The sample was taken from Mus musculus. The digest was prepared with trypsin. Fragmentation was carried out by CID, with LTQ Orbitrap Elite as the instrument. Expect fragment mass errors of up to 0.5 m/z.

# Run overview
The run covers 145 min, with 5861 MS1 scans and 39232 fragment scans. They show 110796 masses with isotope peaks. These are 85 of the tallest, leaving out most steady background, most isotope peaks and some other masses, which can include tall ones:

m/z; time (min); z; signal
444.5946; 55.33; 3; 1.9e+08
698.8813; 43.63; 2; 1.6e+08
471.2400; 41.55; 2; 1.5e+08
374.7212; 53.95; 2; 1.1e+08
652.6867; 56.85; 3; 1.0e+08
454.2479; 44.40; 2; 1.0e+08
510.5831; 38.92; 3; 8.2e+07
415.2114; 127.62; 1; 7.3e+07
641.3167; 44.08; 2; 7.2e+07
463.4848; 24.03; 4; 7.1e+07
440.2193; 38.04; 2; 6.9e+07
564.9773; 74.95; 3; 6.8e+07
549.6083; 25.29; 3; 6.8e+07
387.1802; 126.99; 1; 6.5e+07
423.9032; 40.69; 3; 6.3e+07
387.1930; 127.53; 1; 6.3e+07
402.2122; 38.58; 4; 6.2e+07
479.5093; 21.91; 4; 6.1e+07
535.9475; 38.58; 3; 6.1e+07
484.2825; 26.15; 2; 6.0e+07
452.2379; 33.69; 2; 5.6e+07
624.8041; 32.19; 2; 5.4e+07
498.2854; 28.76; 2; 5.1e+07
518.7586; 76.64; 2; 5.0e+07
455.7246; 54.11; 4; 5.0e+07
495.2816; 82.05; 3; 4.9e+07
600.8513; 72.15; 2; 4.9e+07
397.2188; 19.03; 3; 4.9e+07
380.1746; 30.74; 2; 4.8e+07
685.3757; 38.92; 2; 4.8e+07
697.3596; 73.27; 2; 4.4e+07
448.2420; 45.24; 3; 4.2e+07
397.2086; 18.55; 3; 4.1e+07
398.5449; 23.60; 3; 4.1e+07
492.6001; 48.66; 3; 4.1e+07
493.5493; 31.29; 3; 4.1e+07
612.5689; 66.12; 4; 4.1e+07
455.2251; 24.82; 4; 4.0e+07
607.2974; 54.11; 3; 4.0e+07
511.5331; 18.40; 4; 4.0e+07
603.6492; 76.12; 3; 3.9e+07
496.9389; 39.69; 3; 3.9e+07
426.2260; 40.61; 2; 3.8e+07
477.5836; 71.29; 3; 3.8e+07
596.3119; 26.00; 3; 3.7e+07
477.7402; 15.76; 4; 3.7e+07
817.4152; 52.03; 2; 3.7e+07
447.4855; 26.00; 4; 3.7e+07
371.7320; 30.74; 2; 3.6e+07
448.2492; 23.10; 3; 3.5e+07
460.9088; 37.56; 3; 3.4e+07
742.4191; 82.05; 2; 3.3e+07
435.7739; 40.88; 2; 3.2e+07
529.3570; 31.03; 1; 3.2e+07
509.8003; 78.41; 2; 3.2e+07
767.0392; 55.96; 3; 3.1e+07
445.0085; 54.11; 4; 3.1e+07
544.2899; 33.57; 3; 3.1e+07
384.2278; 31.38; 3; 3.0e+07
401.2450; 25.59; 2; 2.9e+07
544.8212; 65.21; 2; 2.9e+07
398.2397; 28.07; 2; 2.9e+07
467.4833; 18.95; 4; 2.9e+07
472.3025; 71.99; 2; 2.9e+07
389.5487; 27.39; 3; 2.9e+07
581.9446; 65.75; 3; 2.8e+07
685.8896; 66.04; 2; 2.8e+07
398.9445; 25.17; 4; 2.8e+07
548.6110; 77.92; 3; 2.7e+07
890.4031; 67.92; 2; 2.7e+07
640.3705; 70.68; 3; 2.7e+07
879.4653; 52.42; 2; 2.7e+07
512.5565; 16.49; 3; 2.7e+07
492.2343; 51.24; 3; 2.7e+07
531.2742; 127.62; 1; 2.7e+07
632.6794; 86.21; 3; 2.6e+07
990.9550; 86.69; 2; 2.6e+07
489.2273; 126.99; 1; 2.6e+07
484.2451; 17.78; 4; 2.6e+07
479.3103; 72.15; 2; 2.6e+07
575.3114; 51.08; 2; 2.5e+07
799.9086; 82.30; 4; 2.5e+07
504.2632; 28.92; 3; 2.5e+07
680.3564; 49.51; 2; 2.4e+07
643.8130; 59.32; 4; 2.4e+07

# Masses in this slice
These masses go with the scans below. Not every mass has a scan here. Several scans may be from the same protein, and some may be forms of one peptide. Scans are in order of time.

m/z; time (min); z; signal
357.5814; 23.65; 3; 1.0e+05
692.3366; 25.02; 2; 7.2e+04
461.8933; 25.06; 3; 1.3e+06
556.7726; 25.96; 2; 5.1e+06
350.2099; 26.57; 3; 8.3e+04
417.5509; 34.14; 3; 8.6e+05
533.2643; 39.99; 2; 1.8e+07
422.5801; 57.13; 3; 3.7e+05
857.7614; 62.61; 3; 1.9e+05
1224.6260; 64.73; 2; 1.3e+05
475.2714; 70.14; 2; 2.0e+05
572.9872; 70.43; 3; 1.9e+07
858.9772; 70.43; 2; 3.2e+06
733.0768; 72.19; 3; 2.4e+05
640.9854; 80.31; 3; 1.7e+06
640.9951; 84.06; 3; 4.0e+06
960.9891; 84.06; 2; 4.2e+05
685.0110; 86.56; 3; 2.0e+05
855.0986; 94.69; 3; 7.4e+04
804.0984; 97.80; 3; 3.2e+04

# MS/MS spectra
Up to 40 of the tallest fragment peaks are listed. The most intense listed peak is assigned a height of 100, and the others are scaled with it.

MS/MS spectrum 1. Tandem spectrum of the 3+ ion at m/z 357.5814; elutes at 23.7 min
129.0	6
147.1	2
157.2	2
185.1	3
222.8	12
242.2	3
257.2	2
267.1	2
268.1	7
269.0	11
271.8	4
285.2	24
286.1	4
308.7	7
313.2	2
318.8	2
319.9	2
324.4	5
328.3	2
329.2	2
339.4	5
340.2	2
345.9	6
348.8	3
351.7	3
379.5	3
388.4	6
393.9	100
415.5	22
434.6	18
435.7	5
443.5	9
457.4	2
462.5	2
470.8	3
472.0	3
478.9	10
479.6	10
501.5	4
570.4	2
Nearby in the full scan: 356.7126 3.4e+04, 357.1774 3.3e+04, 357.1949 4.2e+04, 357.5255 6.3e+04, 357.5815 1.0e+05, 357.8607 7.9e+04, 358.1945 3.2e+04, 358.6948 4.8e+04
Annotation: y3 = 388.4; y4 = 501.5; y7 2+ = 415.5; y8 2+ = 479.6; b2 = 242.2; b3 = 329.2; b4 = 457.4; b5 = 570.4
Putative peptide: LKSQILLKK
Posterior probability: 99%
Source protein: Myosin light chain kinase 2, skeletal/cardiac muscle (Mylk2, Q8VCR8)

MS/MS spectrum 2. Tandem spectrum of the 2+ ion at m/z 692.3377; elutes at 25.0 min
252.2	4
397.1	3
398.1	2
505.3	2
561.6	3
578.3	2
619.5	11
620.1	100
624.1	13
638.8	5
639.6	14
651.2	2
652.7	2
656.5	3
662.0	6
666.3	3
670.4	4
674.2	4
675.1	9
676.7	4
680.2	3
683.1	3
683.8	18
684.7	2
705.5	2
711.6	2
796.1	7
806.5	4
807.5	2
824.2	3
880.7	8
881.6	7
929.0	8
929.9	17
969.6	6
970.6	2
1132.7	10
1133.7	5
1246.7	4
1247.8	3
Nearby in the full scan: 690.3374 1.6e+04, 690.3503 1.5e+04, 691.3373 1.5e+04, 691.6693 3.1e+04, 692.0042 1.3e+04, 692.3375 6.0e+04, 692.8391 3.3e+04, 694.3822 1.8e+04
Annotation: y4 = 505.3; y6 = 705.5; y7 = 806.5; y8 = 969.6; y9 = 1132.7; y10 = 1246.7; y10 2+ = 624.1; b2 = 252.2; b4 = 578.3; b3-H2O = 397.1; y7 isotope = 807.5; y8 isotope = 970.6; y9 isotope = 1133.7; y10 isotope = 1247.8
Putative peptide: HNYYTSISKDR
Posterior probability: 99%
Source protein: Phosphoglycerate mutase 2 (Pgam2, O70250)

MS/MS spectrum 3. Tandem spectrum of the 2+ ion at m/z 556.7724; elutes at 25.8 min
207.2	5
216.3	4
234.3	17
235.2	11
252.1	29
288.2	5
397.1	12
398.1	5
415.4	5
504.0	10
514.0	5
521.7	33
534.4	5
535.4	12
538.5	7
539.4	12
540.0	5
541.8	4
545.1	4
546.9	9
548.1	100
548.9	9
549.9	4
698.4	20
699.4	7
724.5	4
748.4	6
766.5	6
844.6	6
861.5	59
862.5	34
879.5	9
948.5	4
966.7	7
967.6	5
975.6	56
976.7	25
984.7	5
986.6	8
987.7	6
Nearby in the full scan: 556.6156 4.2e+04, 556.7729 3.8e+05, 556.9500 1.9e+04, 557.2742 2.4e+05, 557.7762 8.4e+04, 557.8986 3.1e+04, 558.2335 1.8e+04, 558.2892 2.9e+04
Compared with scan 2, the neutral mass is about 271.13 Da lighter. Recurring here: that scan's b2. Shifted by that mass: that scan's y4 to 234.3 (y2 here), y7 to 535.4 (y5 here), y8 to 698.4 (y6 here), y9 to 861.5 (y7 here), y10 to 975.6 (y8 here).
Annotation: y2 = 234.3; y5 = 535.4; y6 = 698.4; y7 = 861.5; y8 = 975.6; b2 = 252.1; b3 = 415.4; b6 = 766.5; b7 = 879.5; b8 = 966.7; y2-H2O = 216.3; y7-NH3 = 844.6; b3-H2O = 397.1; b6-H2O = 748.4; b8-H2O = 948.5; p-H2O 2+ = 548.1; y6 isotope = 699.4; y7 isotope = 862.5; b8 isotope = 967.6; y8 isotope = 976.7
Putative peptide: HNYYTSISK
Posterior probability: 99%
Source protein: Phosphoglycerate mutase 2 (Pgam2, O70250)

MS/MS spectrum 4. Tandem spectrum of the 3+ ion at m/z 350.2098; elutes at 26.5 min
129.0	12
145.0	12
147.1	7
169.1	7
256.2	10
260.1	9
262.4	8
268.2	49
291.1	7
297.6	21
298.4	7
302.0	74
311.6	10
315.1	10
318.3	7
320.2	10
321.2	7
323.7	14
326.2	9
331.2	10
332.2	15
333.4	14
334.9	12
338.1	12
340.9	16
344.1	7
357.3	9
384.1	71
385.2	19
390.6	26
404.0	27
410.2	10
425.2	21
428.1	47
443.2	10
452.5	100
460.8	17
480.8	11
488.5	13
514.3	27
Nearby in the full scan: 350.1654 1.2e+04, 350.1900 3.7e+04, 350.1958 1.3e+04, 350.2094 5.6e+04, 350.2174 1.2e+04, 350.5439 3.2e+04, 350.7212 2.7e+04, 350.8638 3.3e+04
Annotation: y1 = 147.1; y2 = 260.1; y4 2+ = 268.2; y7 3+ = 298.4; b2 = 256.2; b4 = 514.3; b5 2+ = 331.2; b7 3+ = 302.0; a3 = 357.3
Putative peptide: RVEEFKLK
Posterior probability: 99%
Source protein: Isocitrate dehydrogenase [NADP], mitochondrial (Idh2, P54071) (or a close relative)

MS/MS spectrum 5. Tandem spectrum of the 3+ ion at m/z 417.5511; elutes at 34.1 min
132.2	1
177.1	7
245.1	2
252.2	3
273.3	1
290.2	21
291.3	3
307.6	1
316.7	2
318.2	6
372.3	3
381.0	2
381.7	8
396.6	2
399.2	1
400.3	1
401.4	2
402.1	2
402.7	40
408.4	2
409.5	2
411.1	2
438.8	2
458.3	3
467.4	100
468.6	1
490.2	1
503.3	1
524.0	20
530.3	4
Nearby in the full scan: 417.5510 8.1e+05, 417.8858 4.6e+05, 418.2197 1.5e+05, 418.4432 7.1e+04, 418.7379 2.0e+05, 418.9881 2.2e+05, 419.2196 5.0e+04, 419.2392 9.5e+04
Annotation: none
Putative peptide: none found

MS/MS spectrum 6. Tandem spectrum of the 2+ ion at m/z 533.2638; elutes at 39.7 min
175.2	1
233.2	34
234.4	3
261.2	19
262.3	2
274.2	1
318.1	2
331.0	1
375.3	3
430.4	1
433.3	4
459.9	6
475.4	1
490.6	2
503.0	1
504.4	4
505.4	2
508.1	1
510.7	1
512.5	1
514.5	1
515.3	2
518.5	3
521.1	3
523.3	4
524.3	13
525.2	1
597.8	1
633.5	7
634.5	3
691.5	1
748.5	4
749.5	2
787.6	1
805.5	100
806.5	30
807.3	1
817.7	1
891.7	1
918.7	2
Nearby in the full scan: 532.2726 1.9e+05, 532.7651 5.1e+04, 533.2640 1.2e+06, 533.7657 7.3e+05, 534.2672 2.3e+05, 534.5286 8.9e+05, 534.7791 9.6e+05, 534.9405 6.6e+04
Annotation: y1 = 175.2; y3 = 375.3; y4 = 504.4; y5 = 633.5; y6 = 748.5; y7 = 805.5; y8 = 918.7; y8 2+ = 459.9; b2 = 261.2; b4 = 433.3; a2 = 233.2; p-H2O 2+ = 524.3; y5 isotope = 634.5; y6 isotope = 749.5; y7 isotope = 806.5
Putative peptide: FLGDEETVR
Posterior probability: 99%
Source protein: Phosphoglycerate mutase 2 (Pgam2, O70250) (or a close relative)

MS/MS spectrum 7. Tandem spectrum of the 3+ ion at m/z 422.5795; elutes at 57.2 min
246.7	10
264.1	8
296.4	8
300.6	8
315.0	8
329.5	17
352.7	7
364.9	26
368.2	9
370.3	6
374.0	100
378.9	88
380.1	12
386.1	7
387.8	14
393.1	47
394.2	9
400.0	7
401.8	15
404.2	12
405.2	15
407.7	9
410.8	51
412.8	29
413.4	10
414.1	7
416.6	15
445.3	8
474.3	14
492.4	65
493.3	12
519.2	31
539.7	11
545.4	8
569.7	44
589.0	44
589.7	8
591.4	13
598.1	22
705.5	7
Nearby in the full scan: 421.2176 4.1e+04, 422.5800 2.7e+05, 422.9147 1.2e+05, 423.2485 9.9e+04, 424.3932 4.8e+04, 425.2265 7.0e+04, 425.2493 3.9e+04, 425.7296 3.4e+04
Annotation: none
Putative peptide: unidentified

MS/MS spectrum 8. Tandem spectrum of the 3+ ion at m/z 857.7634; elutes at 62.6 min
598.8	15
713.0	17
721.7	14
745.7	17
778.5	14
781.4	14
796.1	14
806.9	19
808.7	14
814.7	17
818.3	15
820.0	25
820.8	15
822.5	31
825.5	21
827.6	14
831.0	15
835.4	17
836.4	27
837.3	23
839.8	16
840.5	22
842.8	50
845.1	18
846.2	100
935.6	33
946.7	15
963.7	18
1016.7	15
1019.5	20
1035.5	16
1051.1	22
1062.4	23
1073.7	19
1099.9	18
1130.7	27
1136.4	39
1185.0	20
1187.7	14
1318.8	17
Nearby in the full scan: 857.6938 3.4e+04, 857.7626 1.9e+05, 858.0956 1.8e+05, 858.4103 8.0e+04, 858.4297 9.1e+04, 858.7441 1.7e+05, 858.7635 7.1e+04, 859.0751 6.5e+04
Annotation: y10 = 1016.7; y11 = 1073.7; y12 = 1130.7; y14 = 1318.8; y19 2+ = 963.7; y22 2+ = 1136.4; y23 3+ = 796.1; b12 2+ = 721.7; b15 2+ = 806.9; b16 2+ = 842.8
Putative peptide: WNTEDK[Carbamidomethyl]VSHVSTGGGASLELLEGK
Posterior probability: 15%
Lower-ranked matches: WNTEDKVSH[Carbamidomethyl]VSTGGGASLELLEGK (5%); [Carbamidomethyl]-WNTEDKVSHVSTGGGASLELLEGK (5%); something unlisted (75%)
The fragments leave the site open.
Source protein: Phosphoglycerate kinase 1 (Pgk1, P09411), if the peptide is right

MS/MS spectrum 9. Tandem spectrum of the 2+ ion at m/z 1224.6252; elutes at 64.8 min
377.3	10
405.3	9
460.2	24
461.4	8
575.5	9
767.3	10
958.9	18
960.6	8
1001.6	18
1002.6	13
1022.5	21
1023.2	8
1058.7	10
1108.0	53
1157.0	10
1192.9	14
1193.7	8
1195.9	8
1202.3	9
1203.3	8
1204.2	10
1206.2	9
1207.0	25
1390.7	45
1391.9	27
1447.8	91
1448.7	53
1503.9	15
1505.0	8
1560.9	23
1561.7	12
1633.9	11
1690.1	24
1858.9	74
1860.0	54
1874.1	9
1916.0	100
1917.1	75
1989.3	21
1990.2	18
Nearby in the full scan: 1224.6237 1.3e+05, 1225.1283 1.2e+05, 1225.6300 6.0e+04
Annotation: y4 = 460.2; y5 = 575.5; y8 = 960.6; y12 = 1447.8; y13 = 1560.9; y14 = 1690.1; y16 = 1916.0; y16 2+ = 958.9; y17 2+ = 1022.5; y19 2+ = 1108.0; b4 = 405.3; b9 = 1001.6; b16 = 1874.1; a4 = 377.3; y4 isotope = 461.4; b9 isotope = 1002.6; y12 isotope = 1448.7; y13 isotope = 1561.7; y16 isotope = 1917.1
Putative peptide: YAGLKPEELPTC[Carbamidomethyl]ESLK[Carbamidomethyl]DTIAR
Posterior probability: 30%
Lower-ranked matches: something unlisted (70%)
Source protein: Phosphoglycerate mutase 2 (Pgam2, O70250), if the peptide is right

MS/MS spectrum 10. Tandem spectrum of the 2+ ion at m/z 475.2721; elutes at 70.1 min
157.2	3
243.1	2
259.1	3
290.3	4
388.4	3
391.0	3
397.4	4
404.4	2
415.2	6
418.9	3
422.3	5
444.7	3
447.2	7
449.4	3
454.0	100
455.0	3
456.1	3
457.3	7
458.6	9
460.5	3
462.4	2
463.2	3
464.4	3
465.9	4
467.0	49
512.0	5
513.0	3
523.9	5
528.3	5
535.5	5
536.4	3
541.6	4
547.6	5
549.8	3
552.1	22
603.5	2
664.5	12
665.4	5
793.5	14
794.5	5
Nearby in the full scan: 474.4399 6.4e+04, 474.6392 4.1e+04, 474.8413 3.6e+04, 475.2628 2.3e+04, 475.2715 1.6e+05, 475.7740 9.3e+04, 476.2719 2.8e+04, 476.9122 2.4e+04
Annotation: y3 = 388.4; y4 = 535.5; y5 = 664.5; y6 = 793.5; b1 = 157.2; b3 = 415.2; y5 isotope = 665.4; y6 isotope = 794.5
Putative peptide: [Carbamidomethyl]-VEEFKLK
Posterior probability: 90%
Source protein: Isocitrate dehydrogenase [NADP], mitochondrial (Idh2, P54071) (or a close relative)

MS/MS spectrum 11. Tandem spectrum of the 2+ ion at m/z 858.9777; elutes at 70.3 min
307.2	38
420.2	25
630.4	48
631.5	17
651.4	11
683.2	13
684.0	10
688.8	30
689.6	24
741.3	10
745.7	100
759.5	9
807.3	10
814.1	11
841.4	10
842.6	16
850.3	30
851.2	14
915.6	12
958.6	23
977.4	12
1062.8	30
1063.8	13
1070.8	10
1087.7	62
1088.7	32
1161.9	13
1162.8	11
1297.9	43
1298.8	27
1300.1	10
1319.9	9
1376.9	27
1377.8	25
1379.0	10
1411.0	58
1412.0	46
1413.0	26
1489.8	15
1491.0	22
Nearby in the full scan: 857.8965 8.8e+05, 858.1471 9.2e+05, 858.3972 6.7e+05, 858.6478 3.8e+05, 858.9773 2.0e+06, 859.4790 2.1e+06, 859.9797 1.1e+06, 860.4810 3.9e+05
Annotation: y2 = 307.2; y3 = 420.2; y5 = 630.4; y6 = 759.5; y7 = 915.6; y8 = 1062.8; y9 = 1161.9; y11 = 1319.9; y12 = 1376.9; y12 2+ = 688.8; y13 = 1489.8; y13 2+ = 745.7; b9 = 958.6; b10 = 1087.7; b12 = 1297.9; b13 = 1411.0; y11-H2O 2+ = 651.4; p-H2O 2+ = 850.3; y5 isotope = 631.5; y8 isotope = 1063.8; b10 isotope = 1088.7; y9 isotope = 1162.8; b12 isotope = 1298.8; y12 isotope = 1377.8; b13 isotope = 1412.0
Putative peptide: NILGGTVFREPIIC[Carbamidomethyl]K
Posterior probability: 99%
Source protein: Isocitrate dehydrogenase [NADP], mitochondrial (Idh2, P54071)

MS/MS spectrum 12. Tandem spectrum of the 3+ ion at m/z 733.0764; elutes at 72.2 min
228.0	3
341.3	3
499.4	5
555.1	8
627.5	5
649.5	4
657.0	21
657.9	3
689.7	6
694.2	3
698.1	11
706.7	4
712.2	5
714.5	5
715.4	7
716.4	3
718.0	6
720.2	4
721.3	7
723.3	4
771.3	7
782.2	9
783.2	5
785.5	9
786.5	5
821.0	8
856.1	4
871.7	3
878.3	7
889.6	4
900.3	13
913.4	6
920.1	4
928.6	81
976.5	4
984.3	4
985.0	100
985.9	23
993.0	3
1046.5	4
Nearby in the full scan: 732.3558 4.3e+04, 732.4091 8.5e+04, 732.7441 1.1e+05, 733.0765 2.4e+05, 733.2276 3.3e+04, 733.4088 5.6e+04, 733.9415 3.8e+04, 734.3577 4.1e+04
Annotation: y4 = 499.4; y5 = 627.5; y16 2+ = 928.6; b2 = 228.0; b3 = 341.3; b12 2+ = 649.5; b8-NH3 = 785.5; y7 or y15 2+ = 900.3; b8-NH3 isotope = 786.5
Putative peptide: NILGGTVFREPIIC[Carbamidomethyl]KNIPR
Posterior probability: 90%
Source protein: Isocitrate dehydrogenase [NADP], mitochondrial (Idh2, P54071)

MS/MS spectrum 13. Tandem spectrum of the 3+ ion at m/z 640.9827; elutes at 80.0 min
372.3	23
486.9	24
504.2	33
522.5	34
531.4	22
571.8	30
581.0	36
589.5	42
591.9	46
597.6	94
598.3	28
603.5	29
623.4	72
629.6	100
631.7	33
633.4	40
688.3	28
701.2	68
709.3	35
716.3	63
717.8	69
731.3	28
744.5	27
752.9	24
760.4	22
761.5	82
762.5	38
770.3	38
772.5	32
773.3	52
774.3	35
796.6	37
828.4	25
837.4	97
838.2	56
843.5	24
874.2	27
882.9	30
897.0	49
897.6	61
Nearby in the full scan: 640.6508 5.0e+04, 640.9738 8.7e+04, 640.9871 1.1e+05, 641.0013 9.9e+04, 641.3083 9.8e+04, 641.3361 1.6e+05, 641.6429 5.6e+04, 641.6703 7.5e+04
Annotation: y5 = 589.5; y6 = 688.3; y12 2+ = 716.3; y13 2+ = 773.3; y14 2+ = 837.4; b12 2+ = 717.8; b8-H2O 2+ = 486.9
Putative peptide: C[Carbamidomethyl]SELEEELKN[Deamidated]VTNNLK
Posterior probability: 60%
Lower-ranked matches: C[Carbamidomethyl]SELEEELKNVTNNLK picked at isotope +1 (20%); something unlisted (20%)
The extra dalton could be deamidation or an isotope peak.
Source protein: Tropomyosin alpha-3 chain (Tpm3, P21107), if the peptide is right

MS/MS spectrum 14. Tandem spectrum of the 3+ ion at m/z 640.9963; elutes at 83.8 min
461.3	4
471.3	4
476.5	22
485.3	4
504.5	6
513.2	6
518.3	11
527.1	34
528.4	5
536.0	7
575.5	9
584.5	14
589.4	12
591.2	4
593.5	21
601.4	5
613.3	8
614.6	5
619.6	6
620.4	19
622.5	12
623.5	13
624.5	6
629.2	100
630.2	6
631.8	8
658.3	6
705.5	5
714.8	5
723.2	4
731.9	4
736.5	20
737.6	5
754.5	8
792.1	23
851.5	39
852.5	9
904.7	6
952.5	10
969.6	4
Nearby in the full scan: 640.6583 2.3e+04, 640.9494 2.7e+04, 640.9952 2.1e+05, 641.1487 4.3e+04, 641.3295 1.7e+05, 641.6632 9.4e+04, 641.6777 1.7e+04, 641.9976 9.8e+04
Annotation: y5 = 589.4; y6 = 736.5; y7 = 851.5; y8 = 952.5; y15 2+ = 904.7; b6 = 754.5; b8 = 969.6; b8 2+ = 485.3; b9 2+ = 536.0; b10 2+ = 593.5; y9-H2O 2+ = 518.3; y10-H2O 2+ = 575.5; a5 = 613.3; b9-H2O 2+ or y9 2+ = 527.1; y10 2+ or b10-H2O 2+ = 584.5; y6 isotope = 737.6; y7 isotope = 852.5
Putative peptide: LNEHFLNTTDFLDTIK
Posterior probability: 99%
Source protein: Isocitrate dehydrogenase [NADP], mitochondrial (Idh2, P54071)

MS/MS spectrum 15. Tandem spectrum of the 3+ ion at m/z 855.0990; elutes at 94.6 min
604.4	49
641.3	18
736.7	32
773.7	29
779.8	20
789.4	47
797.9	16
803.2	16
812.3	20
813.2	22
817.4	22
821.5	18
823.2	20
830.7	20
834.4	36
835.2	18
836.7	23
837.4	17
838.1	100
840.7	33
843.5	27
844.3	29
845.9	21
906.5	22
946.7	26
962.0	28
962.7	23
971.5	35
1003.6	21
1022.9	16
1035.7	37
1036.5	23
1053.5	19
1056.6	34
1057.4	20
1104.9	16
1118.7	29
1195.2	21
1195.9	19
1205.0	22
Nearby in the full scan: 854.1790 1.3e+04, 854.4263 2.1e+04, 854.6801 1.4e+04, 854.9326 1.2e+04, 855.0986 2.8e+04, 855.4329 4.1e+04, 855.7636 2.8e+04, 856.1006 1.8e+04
Annotation: y5 = 604.4; y6 = 789.4; y8 = 1003.6; y9 = 1118.7; y13 2+ = 797.9; y16 2+ = 962.0; y17 2+ = 1035.7; y18 3+ = 736.7; b5 = 641.3; b20 2+ = 1195.2; b9-NH3 = 1053.5; b16-H2O 2+ = 971.5
Putative peptide: LNEHFLNTTDFLDTIK[Carbamidomethyl]SNLDR
Posterior probability: 35%
Lower-ranked matches: something unlisted (65%)
Source protein: Isocitrate dehydrogenase [NADP], mitochondrial (Idh2, P54071), if the peptide is right

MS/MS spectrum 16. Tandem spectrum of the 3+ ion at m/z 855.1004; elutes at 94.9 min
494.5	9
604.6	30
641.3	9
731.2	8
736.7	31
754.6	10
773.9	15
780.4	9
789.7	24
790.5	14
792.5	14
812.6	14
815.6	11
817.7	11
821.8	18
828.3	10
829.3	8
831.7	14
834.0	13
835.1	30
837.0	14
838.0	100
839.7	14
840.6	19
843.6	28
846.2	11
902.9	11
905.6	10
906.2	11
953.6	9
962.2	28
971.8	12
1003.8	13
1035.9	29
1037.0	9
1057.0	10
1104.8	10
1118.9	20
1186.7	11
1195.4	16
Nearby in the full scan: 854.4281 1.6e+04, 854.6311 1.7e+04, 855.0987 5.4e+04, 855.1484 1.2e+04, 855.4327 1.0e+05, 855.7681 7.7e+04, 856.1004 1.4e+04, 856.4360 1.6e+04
Annotation: y5 = 604.6; y6 = 789.7; y8 = 1003.8; y9 = 1118.9; y15 2+ = 905.6; y16 2+ = 962.2; y17 2+ = 1035.9; y18 3+ = 736.7; b4 = 494.5; b6 = 754.6; b14 2+ = 831.7; b20 2+ = 1195.4; b16-H2O 2+ = 971.8; y6 isotope = 790.5
Putative peptide: LNEHFLNTTDFLDTIK[Carbamidomethyl]SNLDR
Posterior probability: 35%
Lower-ranked matches: something unlisted (65%)
Source protein: Isocitrate dehydrogenase [NADP], mitochondrial (Idh2, P54071), if the peptide is right

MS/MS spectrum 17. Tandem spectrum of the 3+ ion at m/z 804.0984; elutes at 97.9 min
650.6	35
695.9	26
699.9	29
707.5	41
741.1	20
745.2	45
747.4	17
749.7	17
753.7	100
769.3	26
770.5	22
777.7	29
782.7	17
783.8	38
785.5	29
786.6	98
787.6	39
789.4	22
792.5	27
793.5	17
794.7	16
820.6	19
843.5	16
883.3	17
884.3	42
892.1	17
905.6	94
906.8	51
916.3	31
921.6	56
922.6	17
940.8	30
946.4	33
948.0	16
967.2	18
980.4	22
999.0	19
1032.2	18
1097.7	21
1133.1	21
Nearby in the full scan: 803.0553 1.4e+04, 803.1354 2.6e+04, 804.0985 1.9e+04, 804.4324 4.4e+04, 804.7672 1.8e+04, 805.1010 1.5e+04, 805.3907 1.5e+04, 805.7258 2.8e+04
Annotation: y6 = 707.5; y7 = 820.6; y8 = 921.6; y13 2+ = 753.7; b7 = 792.5; b8 = 905.6; b17 2+ = 967.2; b12 2+ or y12-H2O 2+ = 695.9; b7 isotope = 793.5; y8 isotope = 922.6
Putative peptide: [Carbamidomethyl]-IGVDNHVLPLDC[Carbamidomethyl]VTLQTFLAK
Posterior probability: 25%
Lower-ranked matches: IGVDNH[Carbamidomethyl]VLPLDC[Carbamidomethyl]VTLQTFLAK (10%); something unlisted (65%)
The fragments leave the site open.
Source protein: Glycogen debranching enzyme (Agl, F8VPN4), if the peptide is right

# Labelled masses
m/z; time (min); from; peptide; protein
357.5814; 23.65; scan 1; LKSQILLKK; Mylk2
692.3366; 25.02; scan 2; HNYYTSISKDR; Pgam2
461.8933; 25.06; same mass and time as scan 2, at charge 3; HNYYTSISKDR; Pgam2
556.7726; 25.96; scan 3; HNYYTSISK; Pgam2
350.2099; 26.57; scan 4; RVEEFKLK; Idh2 (or a close relative)
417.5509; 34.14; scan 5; unknown; -
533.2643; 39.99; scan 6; FLGDEETVR; Pgam2 (or a close relative)
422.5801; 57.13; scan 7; unknown; -
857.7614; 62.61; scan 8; WNTEDK[Carbamidomethyl]VSHVSTGGGASLELLEGK (only a guess); Pgk1, if the peptide is right
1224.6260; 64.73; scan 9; YAGLKPEELPTC[Carbamidomethyl]ESLK[Carbamidomethyl]DTIAR (only a guess); Pgam2, if the peptide is right
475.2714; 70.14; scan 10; [Carbamidomethyl]-VEEFKLK; Idh2 (or a close relative)
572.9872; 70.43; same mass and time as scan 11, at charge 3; NILGGTVFREPIIC[Carbamidomethyl]K; Idh2
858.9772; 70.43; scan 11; NILGGTVFREPIIC[Carbamidomethyl]K; Idh2
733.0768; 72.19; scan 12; NILGGTVFREPIIC[Carbamidomethyl]KNIPR; Idh2
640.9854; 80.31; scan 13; C[Carbamidomethyl]SELEEELKN[Deamidated]VTNNLK (uncertain); Tpm3, if the peptide is right
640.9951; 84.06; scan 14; LNEHFLNTTDFLDTIK; Idh2
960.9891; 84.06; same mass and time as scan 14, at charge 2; LNEHFLNTTDFLDTIK; Idh2
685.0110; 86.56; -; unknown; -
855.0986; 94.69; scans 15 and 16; LNEHFLNTTDFLDTIK[Carbamidomethyl]SNLDR (only a guess); Idh2, if the peptide is right
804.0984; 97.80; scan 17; [Carbamidomethyl]-IGVDNHVLPLDC[Carbamidomethyl]VTLQTFLAK (only a guess); Agl, if the peptide is right

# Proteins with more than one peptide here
- Scans 2, 3 and 6: 3 peptides of Phosphoglycerate mutase 2 (Pgam2, O70250). These scans cover residues 130-140 and 232-240 of its 253 residues. 1 of the peptides could also come from a close relative. Scan 9 may belong here too.
- Scans 4, 10, 11, 12 and 14: 5 peptides of Isocitrate dehydrogenase [NADP], mitochondrial (Idh2, P54071). These scans cover residues 122-129, 141-159 and 427-442 of its 452 residues. 2 of the peptides could also come from a close relative. Scans 15 and 16 may belong here too.